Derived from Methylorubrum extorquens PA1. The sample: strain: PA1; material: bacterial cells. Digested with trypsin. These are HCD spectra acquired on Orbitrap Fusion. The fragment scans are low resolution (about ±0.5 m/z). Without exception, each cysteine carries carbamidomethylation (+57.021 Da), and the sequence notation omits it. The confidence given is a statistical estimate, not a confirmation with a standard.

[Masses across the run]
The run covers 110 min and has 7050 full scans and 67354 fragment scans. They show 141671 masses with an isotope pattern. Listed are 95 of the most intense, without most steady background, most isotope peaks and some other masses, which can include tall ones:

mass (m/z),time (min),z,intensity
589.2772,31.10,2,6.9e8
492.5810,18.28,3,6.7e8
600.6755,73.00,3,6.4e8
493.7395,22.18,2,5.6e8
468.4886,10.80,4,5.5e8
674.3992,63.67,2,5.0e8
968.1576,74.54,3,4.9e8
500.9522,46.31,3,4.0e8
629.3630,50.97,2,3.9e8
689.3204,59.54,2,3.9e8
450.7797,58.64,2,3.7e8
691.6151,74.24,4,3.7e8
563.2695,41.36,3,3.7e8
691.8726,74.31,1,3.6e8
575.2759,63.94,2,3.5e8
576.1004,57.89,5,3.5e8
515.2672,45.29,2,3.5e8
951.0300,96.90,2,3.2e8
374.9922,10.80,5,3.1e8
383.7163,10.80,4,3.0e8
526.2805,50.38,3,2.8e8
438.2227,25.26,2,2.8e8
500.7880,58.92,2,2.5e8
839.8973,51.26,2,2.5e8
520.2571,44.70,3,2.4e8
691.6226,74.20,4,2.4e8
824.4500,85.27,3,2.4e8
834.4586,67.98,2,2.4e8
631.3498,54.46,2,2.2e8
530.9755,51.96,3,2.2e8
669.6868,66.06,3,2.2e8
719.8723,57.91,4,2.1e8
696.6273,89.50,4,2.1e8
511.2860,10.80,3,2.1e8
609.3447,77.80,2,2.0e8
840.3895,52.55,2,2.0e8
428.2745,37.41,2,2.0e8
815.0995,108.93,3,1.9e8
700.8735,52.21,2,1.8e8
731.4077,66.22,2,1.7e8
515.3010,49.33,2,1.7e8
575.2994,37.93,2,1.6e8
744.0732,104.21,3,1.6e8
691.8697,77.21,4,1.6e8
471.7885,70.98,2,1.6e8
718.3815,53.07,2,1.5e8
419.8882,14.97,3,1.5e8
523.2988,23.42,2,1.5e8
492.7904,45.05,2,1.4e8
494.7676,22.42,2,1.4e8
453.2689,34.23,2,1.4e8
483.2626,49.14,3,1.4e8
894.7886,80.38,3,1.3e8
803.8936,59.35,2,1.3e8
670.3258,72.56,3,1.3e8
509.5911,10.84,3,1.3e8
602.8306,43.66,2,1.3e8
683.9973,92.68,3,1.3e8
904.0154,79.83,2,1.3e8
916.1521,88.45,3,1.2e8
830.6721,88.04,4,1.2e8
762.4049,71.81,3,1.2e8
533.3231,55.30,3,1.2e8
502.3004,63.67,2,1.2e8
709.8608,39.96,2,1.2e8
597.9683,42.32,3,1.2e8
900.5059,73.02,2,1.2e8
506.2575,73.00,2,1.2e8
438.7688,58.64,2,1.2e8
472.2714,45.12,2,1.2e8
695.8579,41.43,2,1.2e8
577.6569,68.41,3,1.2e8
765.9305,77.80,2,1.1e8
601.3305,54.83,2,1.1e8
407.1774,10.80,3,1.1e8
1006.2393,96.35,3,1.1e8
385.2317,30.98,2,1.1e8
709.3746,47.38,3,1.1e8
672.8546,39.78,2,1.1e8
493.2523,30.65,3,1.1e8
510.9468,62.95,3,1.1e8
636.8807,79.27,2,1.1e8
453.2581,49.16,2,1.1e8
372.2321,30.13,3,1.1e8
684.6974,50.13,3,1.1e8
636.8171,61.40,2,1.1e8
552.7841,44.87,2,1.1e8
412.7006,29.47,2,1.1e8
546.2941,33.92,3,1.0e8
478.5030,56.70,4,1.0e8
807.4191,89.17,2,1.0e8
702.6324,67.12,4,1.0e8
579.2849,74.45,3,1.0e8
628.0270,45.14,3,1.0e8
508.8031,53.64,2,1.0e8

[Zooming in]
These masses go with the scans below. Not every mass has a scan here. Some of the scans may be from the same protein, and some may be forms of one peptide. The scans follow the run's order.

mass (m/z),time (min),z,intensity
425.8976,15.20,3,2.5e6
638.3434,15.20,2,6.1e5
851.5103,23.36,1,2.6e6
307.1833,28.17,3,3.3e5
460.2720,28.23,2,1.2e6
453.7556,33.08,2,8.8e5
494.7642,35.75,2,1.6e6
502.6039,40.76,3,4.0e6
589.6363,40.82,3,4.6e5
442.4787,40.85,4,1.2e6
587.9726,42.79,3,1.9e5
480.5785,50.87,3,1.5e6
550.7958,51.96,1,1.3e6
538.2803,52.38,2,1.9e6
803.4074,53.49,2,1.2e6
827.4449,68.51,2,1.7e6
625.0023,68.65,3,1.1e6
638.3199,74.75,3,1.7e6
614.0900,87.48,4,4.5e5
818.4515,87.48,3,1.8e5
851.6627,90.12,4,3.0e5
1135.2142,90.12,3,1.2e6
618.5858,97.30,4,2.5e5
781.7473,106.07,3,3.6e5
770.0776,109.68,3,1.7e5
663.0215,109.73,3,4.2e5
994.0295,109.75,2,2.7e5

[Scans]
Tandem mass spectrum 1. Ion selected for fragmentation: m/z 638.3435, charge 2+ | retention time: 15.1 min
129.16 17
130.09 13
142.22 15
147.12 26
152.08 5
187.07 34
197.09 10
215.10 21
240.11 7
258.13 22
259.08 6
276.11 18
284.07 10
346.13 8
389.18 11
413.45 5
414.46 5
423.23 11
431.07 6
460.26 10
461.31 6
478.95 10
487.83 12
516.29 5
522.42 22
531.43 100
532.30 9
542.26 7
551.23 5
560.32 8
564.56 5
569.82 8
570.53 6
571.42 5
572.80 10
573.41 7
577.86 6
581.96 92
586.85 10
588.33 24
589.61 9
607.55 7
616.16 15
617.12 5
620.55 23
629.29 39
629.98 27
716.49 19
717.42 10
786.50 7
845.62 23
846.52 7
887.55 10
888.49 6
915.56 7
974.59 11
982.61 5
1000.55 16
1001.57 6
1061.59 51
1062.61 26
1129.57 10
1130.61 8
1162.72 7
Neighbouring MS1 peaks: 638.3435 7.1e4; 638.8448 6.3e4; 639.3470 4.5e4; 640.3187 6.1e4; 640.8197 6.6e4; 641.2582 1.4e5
Peaks accounted for: y1-H2O at 129.16, y1 at 147.12, a2 at 187.07, b2-H2O at 197.09, b2 at 215.10, y2-H2O at 258.13, y2 at 276.11, y3 at 389.18, y7 2+ at 423.23, y4 at 460.26, y8-H2O 2+ at 478.95, y8 2+ at 487.83, y9-H2O 2+ at 522.42, y9 2+ at 531.43, b5-H2O at 542.26, b5 at 560.32, y10-H2O 2+ at 572.80, y10 2+ at 581.96, y5 at 588.33, precursor-H2O 2+ at 629.29, y6 at 716.49, y6 isotope at 717.42, y7 at 845.62, y7 isotope at 846.52, b8 at 887.55, b8 isotope at 888.49, y8 at 974.59, b9-H2O at 982.61, b9 at 1000.55, b9 isotope at 1001.57, y9 at 1061.59, y9 isotope at 1062.61, b10 at 1129.57, b10 isotope at 1130.61, y10 at 1162.72
Proposed peptide: LTSEEKQALEK (confidence 0.99)

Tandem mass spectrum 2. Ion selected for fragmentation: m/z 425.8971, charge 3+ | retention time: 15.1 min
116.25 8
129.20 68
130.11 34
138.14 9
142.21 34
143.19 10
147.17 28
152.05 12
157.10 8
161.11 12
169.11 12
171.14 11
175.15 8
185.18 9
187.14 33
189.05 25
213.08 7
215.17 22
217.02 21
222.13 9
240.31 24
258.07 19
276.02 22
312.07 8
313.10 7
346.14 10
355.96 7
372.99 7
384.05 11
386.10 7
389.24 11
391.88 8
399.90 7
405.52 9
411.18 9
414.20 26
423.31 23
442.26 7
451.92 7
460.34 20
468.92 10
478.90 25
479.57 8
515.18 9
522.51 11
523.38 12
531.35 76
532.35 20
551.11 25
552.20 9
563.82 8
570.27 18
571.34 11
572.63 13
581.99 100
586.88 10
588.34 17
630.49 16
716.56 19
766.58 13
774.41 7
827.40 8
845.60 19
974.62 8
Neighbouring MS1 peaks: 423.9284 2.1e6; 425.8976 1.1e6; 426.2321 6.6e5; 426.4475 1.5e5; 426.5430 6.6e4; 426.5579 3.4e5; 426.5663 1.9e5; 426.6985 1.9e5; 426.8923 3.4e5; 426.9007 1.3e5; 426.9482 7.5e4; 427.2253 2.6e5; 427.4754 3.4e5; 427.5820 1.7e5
The same neutral mass as scan 1, in a different charge state and at about the same time. Shared peaks include scan 1's y4, y5, y6, y7, y7 2+, y8, y9 2+ and y10 2+.
Peaks accounted for: y1-H2O at 129.20, y1 at 147.17, a2 at 187.14, b2 at 215.17, y3 at 389.24, b7-H2O 2+ at 399.90, y7 2+ at 423.31, y4-H2O at 442.26, y4 at 460.34, y9-H2O 2+ at 522.51, y9 2+ at 531.35, y10 2+ at 581.99, y5 at 588.34, y6 at 716.56, y7 at 845.60, y8 at 974.62
Proposed peptide: LTSEEKQALEK (confidence 0.99)

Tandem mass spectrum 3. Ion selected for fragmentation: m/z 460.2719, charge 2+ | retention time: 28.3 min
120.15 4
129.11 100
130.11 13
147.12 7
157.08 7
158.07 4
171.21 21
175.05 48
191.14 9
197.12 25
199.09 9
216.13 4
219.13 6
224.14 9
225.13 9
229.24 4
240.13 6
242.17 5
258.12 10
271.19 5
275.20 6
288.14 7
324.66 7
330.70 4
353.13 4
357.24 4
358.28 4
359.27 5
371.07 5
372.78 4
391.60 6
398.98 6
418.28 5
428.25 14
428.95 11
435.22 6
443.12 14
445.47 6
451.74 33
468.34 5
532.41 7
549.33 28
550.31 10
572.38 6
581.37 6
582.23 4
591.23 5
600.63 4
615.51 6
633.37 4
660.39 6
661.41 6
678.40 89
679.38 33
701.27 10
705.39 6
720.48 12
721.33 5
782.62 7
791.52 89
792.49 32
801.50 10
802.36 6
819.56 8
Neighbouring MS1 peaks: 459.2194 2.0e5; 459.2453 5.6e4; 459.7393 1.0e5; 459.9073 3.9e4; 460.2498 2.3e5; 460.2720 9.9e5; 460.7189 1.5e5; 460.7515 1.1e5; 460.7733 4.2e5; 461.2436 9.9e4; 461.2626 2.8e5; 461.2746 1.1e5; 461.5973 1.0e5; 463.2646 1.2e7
Peaks accounted for: immonium F at 120.15, y1-H2O at 157.08, y1 at 175.05, b2-H2O at 224.14, b2-NH3 at 225.13, b2 at 242.17, y2-NH3 at 271.19, y2 at 288.14, b3-H2O at 353.13, y3-NH3 at 418.28, y3 at 435.22, precursor-H2O 2+ at 451.74, b4-NH3 at 468.34, y4-NH3 at 532.41, y4 at 549.33, y4 isotope at 550.31, y5-H2O at 660.39, y5-NH3 at 661.41, y5 at 678.40, y5 isotope at 679.38, y6 at 791.52, y6 isotope at 792.49
Proposed peptide: KLENFIR (confidence 0.99)

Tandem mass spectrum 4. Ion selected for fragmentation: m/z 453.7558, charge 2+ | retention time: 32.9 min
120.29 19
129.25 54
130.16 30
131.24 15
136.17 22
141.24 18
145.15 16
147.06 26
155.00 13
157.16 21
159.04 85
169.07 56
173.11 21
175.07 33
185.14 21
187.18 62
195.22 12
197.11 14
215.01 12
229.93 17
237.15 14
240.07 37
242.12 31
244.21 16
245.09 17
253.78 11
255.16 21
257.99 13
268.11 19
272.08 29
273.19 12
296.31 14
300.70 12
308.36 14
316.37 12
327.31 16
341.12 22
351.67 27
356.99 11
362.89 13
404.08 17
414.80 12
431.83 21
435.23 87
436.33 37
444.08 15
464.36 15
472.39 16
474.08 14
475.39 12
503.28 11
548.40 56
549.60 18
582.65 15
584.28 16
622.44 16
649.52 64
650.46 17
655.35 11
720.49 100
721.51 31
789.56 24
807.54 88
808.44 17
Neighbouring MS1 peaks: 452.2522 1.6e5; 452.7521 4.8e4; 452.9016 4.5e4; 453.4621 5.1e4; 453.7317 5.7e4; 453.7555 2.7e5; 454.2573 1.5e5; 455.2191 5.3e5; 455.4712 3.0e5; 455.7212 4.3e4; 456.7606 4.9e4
Peaks accounted for: immonium Y at 136.17, y1-H2O at 157.16, a2 at 159.04, b2-H2O at 169.07, y1 at 175.07, b2 at 187.18, b3-H2O at 240.07, y2-NH3 at 255.16, y2 at 272.08, y3 at 435.23, b5 at 472.39, y4 at 548.40, y5 at 649.52, y5 isotope at 650.46, y6 at 720.49, y6 isotope at 721.51, y7 at 807.54, y7 isotope at 808.44
Proposed peptide: VSATLYPR (confidence 0.99)

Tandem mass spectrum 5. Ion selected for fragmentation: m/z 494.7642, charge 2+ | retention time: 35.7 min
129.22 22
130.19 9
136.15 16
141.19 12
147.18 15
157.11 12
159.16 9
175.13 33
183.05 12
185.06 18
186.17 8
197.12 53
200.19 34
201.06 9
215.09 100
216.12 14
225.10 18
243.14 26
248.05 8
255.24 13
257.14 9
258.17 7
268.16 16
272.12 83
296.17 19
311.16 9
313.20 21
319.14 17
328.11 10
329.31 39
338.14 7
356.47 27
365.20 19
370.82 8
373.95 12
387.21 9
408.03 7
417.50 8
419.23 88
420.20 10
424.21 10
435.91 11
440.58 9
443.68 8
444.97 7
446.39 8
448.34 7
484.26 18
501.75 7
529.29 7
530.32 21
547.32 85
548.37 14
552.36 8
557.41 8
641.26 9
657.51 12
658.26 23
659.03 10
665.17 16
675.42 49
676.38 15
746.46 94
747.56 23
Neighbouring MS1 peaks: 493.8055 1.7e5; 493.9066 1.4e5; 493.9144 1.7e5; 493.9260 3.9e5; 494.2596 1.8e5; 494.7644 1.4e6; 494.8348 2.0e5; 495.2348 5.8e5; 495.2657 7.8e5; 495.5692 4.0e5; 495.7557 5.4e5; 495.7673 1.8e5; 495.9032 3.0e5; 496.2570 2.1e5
Peaks accounted for: y1-H2O at 157.11, y1 at 175.13, a2 at 215.09, b2-H2O at 225.10, b2 at 243.14, y2 at 272.12, b3-H2O at 296.17, y5 2+ at 338.14, y6 2+ at 373.95, y3 at 419.23, y3 isotope at 420.20, b4-H2O at 424.21, y4-H2O at 529.29, y4-NH3 at 530.32, y4 at 547.32, y4 isotope at 548.37, b5-H2O at 552.36, y5 at 675.42, y5 isotope at 676.38, y6 at 746.46, y6 isotope at 747.56
Proposed peptide: ELAQQFPR (confidence 0.99)

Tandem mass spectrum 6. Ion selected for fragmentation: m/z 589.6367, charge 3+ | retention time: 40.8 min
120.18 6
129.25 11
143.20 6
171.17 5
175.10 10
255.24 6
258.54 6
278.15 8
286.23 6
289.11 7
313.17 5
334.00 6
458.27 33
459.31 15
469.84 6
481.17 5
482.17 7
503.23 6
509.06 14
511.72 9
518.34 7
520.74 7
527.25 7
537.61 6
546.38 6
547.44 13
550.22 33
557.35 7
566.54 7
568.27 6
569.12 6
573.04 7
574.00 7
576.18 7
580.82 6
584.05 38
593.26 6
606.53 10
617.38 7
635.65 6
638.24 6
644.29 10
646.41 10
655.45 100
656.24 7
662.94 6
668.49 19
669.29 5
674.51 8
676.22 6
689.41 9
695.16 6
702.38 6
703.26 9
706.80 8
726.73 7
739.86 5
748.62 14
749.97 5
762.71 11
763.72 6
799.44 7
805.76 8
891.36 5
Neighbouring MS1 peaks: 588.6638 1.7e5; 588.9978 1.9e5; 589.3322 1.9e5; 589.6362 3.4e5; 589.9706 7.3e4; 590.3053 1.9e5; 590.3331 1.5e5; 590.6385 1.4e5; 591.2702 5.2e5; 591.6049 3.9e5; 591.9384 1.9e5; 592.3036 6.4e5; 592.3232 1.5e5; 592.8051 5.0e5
Peaks accounted for: a2 at 143.20, b2 at 171.17, y1 at 175.10, y3 at 458.27, b9 2+ at 511.72, y9 2+ at 550.22, precursor-H2O 3+ at 584.05, b12-H2O 2+ at 646.41, b12 2+ at 655.45, b6 at 668.49, b13 2+ at 748.62
Proposed peptide: LGPREDVVRDGDWPR (confidence 0.99)

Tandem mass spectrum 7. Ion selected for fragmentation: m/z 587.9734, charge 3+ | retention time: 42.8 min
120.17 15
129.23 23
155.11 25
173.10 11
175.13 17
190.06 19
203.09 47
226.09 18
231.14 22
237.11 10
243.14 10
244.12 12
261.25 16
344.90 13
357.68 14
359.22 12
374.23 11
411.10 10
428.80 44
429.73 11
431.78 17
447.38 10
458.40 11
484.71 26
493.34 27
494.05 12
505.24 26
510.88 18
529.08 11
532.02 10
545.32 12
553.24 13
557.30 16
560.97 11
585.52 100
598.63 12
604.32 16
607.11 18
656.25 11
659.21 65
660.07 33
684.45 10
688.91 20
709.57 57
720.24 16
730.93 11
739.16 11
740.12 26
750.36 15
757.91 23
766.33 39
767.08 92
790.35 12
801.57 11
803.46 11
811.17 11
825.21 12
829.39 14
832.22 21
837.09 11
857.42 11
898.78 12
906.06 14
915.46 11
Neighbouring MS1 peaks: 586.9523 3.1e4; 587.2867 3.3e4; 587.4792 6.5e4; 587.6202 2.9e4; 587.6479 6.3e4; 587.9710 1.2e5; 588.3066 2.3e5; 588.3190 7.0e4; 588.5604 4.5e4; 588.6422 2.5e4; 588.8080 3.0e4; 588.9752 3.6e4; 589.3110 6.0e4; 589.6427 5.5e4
Peaks accounted for: immonium F at 120.17, y1 at 175.13, a2 at 203.09, b2 at 231.14, y9 2+ at 428.80, y10 2+ or b9-H2O 2+ at 493.34, y11 2+ or b10-H2O 2+ at 529.08, y12 2+ at 585.52, y13 2+ at 659.21, y14 2+ at 709.57, y15 2+ at 766.33, y16 2+ at 832.22
Proposed peptide: VMNTFIAEPAASGAARR (confidence 0.99)

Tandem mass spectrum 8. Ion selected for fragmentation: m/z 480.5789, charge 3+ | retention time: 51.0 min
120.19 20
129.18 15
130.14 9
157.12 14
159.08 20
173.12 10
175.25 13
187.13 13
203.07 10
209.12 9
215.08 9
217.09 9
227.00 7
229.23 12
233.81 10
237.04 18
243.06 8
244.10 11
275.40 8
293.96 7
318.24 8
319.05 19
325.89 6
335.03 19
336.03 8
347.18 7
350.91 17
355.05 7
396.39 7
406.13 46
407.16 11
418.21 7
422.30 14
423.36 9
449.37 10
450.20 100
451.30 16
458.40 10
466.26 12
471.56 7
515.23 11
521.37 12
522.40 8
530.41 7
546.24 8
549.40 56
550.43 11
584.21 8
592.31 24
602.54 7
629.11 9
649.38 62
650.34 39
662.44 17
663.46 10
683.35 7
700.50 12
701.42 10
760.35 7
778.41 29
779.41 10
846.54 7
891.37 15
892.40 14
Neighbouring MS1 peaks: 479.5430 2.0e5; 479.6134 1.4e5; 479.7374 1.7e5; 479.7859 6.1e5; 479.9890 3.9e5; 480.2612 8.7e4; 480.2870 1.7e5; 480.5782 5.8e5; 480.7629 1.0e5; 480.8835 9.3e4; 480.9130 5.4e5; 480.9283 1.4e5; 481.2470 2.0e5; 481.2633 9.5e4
Peaks accounted for: y1-H2O at 157.12, immonium W at 159.08, y1 at 175.25, a2 at 209.12, b2 at 237.04, b5 2+ at 275.40, y2 at 335.03, b7 2+ at 396.39, y3 at 406.13, y3 isotope at 407.16, b4 at 450.20, b4 isotope at 451.30, b5 at 549.40, b5 isotope at 550.43, y4 at 592.31, y10 2+ at 602.54, y5 at 649.38, b6 at 662.44, y6-H2O at 760.35, y6 at 778.41, y6 isotope at 779.41, y7 at 891.37
Proposed peptide: HVNVVLEGWACR (confidence 0.99)

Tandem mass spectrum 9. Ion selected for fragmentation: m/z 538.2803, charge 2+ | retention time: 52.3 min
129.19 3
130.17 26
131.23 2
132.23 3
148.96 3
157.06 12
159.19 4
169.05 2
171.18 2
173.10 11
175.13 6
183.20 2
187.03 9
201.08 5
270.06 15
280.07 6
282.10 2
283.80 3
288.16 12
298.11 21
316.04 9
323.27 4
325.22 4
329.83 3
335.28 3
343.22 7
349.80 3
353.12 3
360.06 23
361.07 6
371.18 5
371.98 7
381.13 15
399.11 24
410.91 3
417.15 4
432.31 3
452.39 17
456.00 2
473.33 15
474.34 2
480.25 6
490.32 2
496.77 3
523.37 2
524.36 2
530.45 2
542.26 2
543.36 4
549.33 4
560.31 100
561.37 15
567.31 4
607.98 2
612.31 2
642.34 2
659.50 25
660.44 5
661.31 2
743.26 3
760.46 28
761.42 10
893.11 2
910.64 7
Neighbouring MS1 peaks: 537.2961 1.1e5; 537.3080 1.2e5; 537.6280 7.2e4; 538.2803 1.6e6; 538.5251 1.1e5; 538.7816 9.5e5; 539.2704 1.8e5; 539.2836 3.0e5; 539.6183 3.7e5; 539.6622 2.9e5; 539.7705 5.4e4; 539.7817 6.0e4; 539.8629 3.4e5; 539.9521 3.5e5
Peaks accounted for: y1-H2O at 157.06, immonium W at 159.19, y1 at 175.13, a2 at 288.16, b2-H2O at 298.11, b2 at 316.04, y3-NH3 at 343.22, y3 at 360.06, y3 isotope at 361.07, b3-H2O at 399.11, b3 at 417.15, y4 at 473.33, y4 isotope at 474.34, y5-H2O at 542.26, y5-NH3 at 543.36, y5 at 560.31, y5 isotope at 561.37, y6-NH3 at 642.34, y6 at 659.50, y6 isotope at 660.44, y7 at 760.46, y7 isotope at 761.42
Proposed peptide: EWTVSLGQR (confidence 0.99)

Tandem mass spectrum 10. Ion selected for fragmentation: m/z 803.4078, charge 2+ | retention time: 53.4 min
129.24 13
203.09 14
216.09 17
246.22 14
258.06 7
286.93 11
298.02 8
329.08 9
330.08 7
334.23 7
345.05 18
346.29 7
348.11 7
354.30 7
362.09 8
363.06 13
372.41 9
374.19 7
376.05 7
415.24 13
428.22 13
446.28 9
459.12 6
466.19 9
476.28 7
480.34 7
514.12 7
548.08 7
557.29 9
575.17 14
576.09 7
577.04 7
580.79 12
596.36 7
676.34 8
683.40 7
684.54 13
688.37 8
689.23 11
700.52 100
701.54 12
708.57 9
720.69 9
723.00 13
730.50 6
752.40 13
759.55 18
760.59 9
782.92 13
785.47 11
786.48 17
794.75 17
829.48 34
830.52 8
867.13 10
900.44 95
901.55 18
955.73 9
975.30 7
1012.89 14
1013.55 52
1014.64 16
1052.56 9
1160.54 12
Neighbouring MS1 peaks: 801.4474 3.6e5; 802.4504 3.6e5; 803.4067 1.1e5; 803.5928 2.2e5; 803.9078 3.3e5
Peaks accounted for: a2 at 203.09, y2 at 246.22, b3 at 345.05, y4 at 374.19, y9 2+ at 415.24, b4-H2O at 428.22, b4 at 446.28, b5-H2O at 575.17, b5-H2O isotope at 576.09, y12 2+ at 580.79, y8-NH3 at 683.40, b6-NH3 at 689.23, y8 at 700.52, y8 isotope at 701.54, b7-H2O at 759.55, b7-H2O isotope at 760.59, precursor-H2O 2+ at 794.75, y9 at 829.48, y9 isotope at 830.52, y10 at 900.44, y10 isotope at 901.55, y11 at 1013.55, y11 isotope at 1014.64, y12 at 1160.54
Proposed peptide: VMNTFIAEPAASGAAR (confidence 0.99)

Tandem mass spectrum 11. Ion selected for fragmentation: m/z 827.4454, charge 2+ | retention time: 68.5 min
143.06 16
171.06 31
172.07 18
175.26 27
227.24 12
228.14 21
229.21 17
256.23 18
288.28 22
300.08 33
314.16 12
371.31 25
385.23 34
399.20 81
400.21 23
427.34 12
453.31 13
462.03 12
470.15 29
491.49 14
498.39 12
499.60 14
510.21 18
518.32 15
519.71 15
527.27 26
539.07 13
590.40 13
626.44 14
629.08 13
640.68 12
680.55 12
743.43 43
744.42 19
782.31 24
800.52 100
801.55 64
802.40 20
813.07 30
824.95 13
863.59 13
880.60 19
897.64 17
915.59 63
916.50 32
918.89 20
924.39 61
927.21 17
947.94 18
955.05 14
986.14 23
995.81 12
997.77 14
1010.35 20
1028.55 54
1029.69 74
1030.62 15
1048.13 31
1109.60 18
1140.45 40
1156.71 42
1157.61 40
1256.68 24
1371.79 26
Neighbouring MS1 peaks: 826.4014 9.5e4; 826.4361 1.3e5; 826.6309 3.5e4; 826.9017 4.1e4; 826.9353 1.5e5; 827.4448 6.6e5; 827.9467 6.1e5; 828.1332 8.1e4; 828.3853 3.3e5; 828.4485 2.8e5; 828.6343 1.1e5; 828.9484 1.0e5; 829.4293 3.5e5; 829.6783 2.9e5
Peaks accounted for: a2 at 143.06, b2 at 171.06, y1 at 175.26, a3 at 256.23, y2 at 288.28, a4 at 371.31, b4 at 399.20, b4 isotope at 400.21, b5 at 498.39, y4 at 518.32, b6 at 626.44, y7 at 743.43, y7 isotope at 744.42, y8 at 800.52, y8 isotope at 801.55, y9 at 915.59, y9 isotope at 916.50, y10 at 1028.55, y11 at 1156.71
Proposed peptide: VALDVQLDGPGATELR (confidence 0.99)

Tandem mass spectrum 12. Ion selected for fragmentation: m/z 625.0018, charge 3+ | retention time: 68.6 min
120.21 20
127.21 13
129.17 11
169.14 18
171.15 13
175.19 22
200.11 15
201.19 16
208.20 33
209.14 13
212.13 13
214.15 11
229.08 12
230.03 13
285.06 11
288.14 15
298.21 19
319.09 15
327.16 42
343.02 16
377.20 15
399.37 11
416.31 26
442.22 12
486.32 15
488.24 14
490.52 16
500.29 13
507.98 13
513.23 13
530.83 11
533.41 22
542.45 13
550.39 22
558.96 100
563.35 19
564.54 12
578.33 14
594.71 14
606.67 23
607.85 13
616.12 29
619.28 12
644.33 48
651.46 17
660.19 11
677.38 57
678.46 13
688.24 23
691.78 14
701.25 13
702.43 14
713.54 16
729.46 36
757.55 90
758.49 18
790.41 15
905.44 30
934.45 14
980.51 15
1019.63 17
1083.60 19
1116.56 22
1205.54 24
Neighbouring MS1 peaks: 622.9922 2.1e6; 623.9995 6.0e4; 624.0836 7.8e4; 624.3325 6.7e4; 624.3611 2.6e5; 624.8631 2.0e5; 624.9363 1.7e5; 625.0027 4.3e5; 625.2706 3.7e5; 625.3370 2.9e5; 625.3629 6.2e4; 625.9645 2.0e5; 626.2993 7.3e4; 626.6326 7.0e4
Peaks accounted for: immonium F at 120.21, y1 at 175.19, y2 at 288.14, y3-H2O at 327.16, y4 at 416.31, b4 at 486.32, b10-H2O 2+ at 533.41, b10 2+ at 542.45, y10 2+ at 558.96, y5 at 563.35, precursor-H2O 3+ at 619.28, b6 at 644.33, y6 at 677.38, y6 isotope at 678.46, b13 2+ at 729.46, b7 at 757.55, b7 isotope at 758.49, y7 at 790.41, y8 at 905.44, y9 at 1019.63, b10 at 1083.60, y10 at 1116.56
Proposed peptide: TRIDGTLPNDLNFAGIR (confidence 0.99)

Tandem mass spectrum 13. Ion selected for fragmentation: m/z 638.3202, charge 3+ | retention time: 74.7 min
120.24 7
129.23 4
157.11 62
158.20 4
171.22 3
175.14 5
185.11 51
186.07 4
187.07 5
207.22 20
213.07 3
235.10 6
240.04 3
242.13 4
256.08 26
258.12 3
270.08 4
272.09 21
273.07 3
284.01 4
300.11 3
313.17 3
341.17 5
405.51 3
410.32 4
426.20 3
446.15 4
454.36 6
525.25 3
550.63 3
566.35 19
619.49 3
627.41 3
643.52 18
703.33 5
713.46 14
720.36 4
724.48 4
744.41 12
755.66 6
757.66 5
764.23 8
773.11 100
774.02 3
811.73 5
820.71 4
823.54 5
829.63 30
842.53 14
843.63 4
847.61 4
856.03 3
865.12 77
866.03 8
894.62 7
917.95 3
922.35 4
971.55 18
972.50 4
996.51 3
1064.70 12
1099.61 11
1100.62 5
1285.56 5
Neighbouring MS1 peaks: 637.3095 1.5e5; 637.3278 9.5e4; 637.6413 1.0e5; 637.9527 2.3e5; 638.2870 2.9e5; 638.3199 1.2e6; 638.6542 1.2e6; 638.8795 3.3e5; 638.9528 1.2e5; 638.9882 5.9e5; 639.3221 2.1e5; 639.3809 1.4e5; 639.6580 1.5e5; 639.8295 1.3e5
Peaks accounted for: immonium F at 120.24, y1-H2O or a2 at 157.11, y1 at 175.14, b2 at 185.11, b3 at 256.08, b5 at 426.20, y4 at 566.35, y10 2+ at 643.52, y5 at 713.46, y12 2+ at 744.41, y13 2+ at 773.11, y14 2+ at 829.63, y6 at 842.53, y6 isotope at 843.63, y15 2+ at 865.12, y7 at 971.55, y7 isotope at 972.50, y8 at 1099.61, y8 isotope at 1100.62
Proposed peptide: ALAIGSDGEKEEFPFFR (confidence 0.99)

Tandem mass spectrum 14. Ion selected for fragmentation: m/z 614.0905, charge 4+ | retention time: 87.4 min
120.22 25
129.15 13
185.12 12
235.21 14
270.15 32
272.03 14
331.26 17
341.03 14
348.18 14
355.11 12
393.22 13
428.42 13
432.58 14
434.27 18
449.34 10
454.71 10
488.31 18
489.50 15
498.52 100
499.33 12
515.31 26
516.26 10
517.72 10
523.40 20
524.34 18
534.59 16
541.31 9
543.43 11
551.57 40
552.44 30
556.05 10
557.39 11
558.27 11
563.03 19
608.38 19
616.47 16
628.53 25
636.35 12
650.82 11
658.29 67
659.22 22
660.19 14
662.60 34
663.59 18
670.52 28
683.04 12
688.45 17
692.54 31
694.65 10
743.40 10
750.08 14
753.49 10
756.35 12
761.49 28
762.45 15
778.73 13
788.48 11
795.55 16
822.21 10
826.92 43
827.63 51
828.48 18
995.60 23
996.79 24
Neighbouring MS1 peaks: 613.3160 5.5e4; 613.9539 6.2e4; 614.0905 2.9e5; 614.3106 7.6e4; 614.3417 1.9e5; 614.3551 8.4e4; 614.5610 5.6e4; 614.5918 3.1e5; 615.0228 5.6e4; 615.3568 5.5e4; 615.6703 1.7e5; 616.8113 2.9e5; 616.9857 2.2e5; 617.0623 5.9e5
Peaks accounted for: immonium F at 120.22, y1-H2O at 129.15, b3 at 341.03, b4 at 428.42, y8 2+ at 498.52, y4 at 515.31, y4 isotope at 516.26, b5-H2O at 523.40, b5 at 541.31, y14 3+ at 551.57, y9 2+ at 556.05, y5 at 662.60, y5 isotope at 663.59, b6 at 688.45, y11 2+ at 692.54, y12 2+ at 750.08, y6 at 761.49, y6 isotope at 762.45, y13 2+ or b14 2+ at 778.73, y14 2+ at 826.92, y8 at 995.60
Proposed peptide: QVISIFLPGDLCDPHVFVLRK (confidence 0.99)

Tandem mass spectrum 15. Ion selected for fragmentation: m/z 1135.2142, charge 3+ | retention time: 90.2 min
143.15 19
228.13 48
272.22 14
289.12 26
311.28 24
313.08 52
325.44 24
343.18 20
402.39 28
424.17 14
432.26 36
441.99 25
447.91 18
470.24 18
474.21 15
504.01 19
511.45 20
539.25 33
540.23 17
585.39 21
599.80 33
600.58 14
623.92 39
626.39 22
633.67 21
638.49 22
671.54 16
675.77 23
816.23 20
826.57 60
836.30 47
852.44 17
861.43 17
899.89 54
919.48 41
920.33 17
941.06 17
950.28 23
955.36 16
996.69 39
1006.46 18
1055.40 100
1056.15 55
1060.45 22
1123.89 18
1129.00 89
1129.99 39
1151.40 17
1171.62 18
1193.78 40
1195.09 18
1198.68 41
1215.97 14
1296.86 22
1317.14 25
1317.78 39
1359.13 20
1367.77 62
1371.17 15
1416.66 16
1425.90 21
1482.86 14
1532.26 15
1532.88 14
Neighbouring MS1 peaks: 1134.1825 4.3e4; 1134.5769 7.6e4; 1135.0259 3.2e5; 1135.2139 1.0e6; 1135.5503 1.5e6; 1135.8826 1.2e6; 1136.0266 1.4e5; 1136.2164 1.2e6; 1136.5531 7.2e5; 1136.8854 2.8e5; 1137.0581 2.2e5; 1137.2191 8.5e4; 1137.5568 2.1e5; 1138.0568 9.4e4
Peaks accounted for: a2 at 143.15, b3 at 228.13, y2-NH3 at 272.22, y2 at 289.12, y3 at 402.39, b5-H2O at 424.17, y8 2+ at 470.24, y4 at 539.25, y11 2+ at 599.80, y18 3+ at 633.67, y5 at 638.49, b7 or y19 3+ at 671.54, y7 at 826.57, y17 2+ at 899.89, y18-H2O 2+ at 941.06, y18 2+ or y26 3+ at 950.28, y9 at 996.69, y19 2+ at 1006.46, y20 2+ at 1055.40, y21 2+ at 1129.00, y11 at 1198.68, y28 2+ at 1532.26
Proposed peptide: AVGLTNDTSCEFPITQADLGDAMGLSTVHINR (confidence 0.99)

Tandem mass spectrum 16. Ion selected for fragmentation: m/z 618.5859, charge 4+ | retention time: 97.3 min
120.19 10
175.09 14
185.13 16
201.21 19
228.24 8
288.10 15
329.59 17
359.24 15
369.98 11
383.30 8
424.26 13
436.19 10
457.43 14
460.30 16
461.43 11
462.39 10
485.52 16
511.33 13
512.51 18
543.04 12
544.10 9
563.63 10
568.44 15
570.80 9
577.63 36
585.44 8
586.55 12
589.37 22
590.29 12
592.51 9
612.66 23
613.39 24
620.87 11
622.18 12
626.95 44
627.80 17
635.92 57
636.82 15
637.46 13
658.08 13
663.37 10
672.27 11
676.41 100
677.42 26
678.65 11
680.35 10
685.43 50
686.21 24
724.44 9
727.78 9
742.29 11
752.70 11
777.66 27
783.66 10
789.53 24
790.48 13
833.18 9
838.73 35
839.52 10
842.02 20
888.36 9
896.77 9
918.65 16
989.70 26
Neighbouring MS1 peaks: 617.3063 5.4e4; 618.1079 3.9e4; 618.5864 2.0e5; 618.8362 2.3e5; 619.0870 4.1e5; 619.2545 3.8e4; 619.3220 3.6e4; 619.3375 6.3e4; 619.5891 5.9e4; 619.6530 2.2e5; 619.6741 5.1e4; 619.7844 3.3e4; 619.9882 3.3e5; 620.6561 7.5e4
Peaks accounted for: y1 at 175.09, y2 at 288.10, y3 at 359.24, y4 at 460.30, b11-H2O 2+ at 577.63, b11 2+ at 586.55, y5 at 589.37, b12-H2O 2+ at 626.95, b12 2+ at 635.92, y6 at 676.41, y6 isotope at 677.42, b13 2+ at 685.43, b14 2+ at 742.29, b15 2+ at 777.66, y7 at 789.53, y7 isotope at 790.48, b16 2+ at 842.02, y8 at 918.65, y9 at 989.70
Proposed peptide: KMDHSLGTLTSVVLAEISETAIR (confidence 0.99)

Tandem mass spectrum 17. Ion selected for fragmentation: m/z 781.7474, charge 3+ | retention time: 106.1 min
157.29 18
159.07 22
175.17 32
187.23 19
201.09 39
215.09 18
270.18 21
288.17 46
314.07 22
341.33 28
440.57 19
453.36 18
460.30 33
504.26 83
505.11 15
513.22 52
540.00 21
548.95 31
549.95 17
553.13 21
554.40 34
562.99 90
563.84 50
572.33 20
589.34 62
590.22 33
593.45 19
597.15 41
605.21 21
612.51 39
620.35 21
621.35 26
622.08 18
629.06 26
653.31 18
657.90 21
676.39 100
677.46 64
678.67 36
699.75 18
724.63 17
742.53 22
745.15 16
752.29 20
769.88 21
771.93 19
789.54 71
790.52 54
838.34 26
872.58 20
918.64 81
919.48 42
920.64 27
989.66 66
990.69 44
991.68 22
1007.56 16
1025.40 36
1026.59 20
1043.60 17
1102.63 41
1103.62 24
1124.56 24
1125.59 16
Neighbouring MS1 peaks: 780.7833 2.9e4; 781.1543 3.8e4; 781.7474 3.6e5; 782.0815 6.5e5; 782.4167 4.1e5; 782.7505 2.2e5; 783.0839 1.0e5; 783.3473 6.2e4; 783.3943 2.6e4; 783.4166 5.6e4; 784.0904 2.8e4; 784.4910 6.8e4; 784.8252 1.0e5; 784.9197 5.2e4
Relative to scan 16, this peptide measures about 128.09 Da lighter. Shared peaks include scan 16's y1, y2, y4, y5, y6, y7, y8 and y9. Moved by the same mass, divided by the ion's charge: scan 16's b13 2+ to 621.35 (b12 2+ here).
Peaks accounted for: y1 at 175.17, y2-H2O at 270.18, y2 at 288.17, y3-H2O at 341.33, y4 at 460.30, b11-H2O 2+ at 562.99, y5 at 589.34, b12-H2O 2+ at 612.51, b12 2+ at 621.35, y6 at 676.39, y20 3+ at 699.75, y14 2+ at 745.15, y7 at 789.54, y8 at 918.64, y8 isotope at 919.48, y9 at 989.66, y9 isotope at 990.69, b10 at 1043.60, y10 at 1102.63, y10 isotope at 1103.62, b11-H2O at 1124.56, b11-H2O isotope at 1125.59
Proposed peptide: MDHSLGTLTSVVLAEISETAIR (confidence 0.99)

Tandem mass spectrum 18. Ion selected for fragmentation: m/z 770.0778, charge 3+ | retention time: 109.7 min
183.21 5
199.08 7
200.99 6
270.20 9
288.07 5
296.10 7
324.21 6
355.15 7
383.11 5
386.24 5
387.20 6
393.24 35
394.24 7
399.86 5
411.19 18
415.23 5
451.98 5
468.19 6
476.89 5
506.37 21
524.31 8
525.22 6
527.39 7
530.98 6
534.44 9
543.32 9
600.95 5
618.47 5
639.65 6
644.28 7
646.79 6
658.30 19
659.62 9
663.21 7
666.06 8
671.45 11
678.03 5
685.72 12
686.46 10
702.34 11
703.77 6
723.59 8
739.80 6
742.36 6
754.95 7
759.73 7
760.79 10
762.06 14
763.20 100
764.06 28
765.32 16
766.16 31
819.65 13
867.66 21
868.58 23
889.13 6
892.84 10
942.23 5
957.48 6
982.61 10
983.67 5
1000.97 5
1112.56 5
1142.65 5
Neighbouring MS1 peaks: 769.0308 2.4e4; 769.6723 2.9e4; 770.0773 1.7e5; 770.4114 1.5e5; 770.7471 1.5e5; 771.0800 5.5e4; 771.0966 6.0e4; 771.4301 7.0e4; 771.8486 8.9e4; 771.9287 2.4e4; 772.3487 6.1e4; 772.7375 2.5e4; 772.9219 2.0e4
Peaks accounted for: a2 at 183.21, y2-H2O at 270.20, b3 at 324.21, b4-H2O at 393.24, b4 at 411.19, b5-H2O at 506.37, b5 at 524.31, b10 2+ at 527.39, y4 at 534.44, b6 at 671.45, y11 2+ at 685.72, y13 2+ at 763.20, y14 2+ at 819.65, y7 at 867.66, y15 2+ at 892.84, y8 at 982.61, y8 isotope at 983.67, y9 at 1142.65
Proposed peptide: [Gln->pyro-Glu]-QVISIFLPGDLCDPHVFVLR (confidence 0.99)

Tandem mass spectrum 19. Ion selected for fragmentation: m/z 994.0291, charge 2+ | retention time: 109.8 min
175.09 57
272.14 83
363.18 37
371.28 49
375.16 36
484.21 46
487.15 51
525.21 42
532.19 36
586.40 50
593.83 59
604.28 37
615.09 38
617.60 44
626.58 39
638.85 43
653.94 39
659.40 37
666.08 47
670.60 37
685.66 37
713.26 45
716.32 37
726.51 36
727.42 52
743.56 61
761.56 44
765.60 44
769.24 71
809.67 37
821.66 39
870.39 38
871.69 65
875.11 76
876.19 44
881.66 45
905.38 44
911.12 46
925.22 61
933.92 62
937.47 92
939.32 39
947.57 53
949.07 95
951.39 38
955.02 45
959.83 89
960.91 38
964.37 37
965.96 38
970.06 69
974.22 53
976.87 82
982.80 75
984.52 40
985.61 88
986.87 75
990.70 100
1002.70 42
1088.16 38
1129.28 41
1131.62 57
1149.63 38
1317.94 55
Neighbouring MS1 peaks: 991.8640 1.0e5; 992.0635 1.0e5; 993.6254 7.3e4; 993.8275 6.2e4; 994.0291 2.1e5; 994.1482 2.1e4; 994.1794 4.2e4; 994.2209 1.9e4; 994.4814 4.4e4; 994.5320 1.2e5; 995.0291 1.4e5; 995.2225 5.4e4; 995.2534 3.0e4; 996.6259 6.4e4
Peaks accounted for: y1 at 175.09, a3 at 272.14, b4 at 371.28, b5 at 484.21, y6 at 659.40, b6 at 670.60, y8 at 871.69, y9 at 1002.70, y10 at 1131.62, y11 at 1317.94
Proposed peptide: VAEALWWEMLVTAAIQR (confidence 0.99)

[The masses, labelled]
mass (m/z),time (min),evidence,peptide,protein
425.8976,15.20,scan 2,LTSEEKQALEK,Crp/Fnr family transcriptional regulator (A0A1S1P8P8)
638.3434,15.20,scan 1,LTSEEKQALEK,Crp/Fnr family transcriptional regulator (A0A1S1P8P8)
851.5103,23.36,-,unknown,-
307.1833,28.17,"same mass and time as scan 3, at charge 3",KLENFIR,Crp/Fnr family transcriptional regulator (A0A1S1P8P8)
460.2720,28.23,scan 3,KLENFIR,Crp/Fnr family transcriptional regulator (A0A1S1P8P8)
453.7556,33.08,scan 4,VSATLYPR,Glucans biosynthesis protein G (A0AAX3WL59)
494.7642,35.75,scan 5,ELAQQFPR,Crp/Fnr family transcriptional regulator (A0A1S1P8P8)
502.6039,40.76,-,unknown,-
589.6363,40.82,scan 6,LGPREDVVRDGDWPR,Crp/Fnr family transcriptional regulator (A0A1S1P8P8)
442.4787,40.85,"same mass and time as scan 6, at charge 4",LGPREDVVRDGDWPR,Crp/Fnr family transcriptional regulator (A0A1S1P8P8)
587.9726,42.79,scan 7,VMNTFIAEPAASGAARR,Glucans biosynthesis protein G (A0AAX3WL59)
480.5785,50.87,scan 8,HVNVVLEGWACR,Crp/Fnr family transcriptional regulator (A0A1S1P8P8)
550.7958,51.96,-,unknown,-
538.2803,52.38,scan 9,EWTVSLGQR,Crp/Fnr family transcriptional regulator (A0A1S1P8P8)
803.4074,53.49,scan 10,VMNTFIAEPAASGAAR,Glucans biosynthesis protein G (A0AAX3WL59)
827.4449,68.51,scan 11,VALDVQLDGPGATELR,Glucans biosynthesis protein G (A0AAX3WL59)
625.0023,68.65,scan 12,TRIDGTLPNDLNFAGIR,Glucans biosynthesis protein G (A0AAX3WL59)
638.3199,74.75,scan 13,ALAIGSDGEKEEFPFFR,Glucans biosynthesis protein G (A0AAX3WL59)
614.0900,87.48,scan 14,QVISIFLPGDLCDPHVFVLRK,Crp/Fnr family transcriptional regulator (A0A1S1P8P8)
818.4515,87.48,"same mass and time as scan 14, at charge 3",QVISIFLPGDLCDPHVFVLRK,Crp/Fnr family transcriptional regulator (A0A1S1P8P8)
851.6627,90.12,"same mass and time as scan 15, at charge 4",AVGLTNDTSCEFPITQADLGDAMGLSTVHINR,Crp/Fnr family transcriptional regulator (A0A1S1P8P8)
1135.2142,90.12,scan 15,AVGLTNDTSCEFPITQADLGDAMGLSTVHINR,Crp/Fnr family transcriptional regulator (A0A1S1P8P8)
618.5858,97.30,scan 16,KMDHSLGTLTSVVLAEISETAIR,Crp/Fnr family transcriptional regulator (A0A1S1P8P8)
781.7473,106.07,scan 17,MDHSLGTLTSVVLAEISETAIR,Crp/Fnr family transcriptional regulator (A0A1S1P8P8)
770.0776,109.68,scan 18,[Gln->pyro-Glu]-QVISIFLPGDLCDPHVFVLR,Crp/Fnr family transcriptional regulator (A0A1S1P8P8)
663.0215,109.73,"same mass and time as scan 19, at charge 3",VAEALWWEMLVTAAIQR,Crp/Fnr family transcriptional regulator (A0A1S1P8P8)
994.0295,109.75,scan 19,VAEALWWEMLVTAAIQR,Crp/Fnr family transcriptional regulator (A0A1S1P8P8)

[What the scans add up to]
- Scans 1, 2, 3, 5, 6, 8, 9, 14, 15, 16, 17, 18 and 19: 12 peptides of Crp/Fnr family transcriptional regulator (BK022_05920, A0A1S1P8P8, Methylorubrum extorquens). These scans cover residues 8-25, 33-59, 69-145 and 164-195 of its 244 residues.
- Scans 4, 7, 10, 11, 12 and 13: 6 peptides of Glucans biosynthesis protein G (KEC54_11690, A0AAX3WL59, Methylorubrum extorquens). These scans cover residues 149-165, 203-219, 262-269, 429-445 and 503-518 of its 539 residues.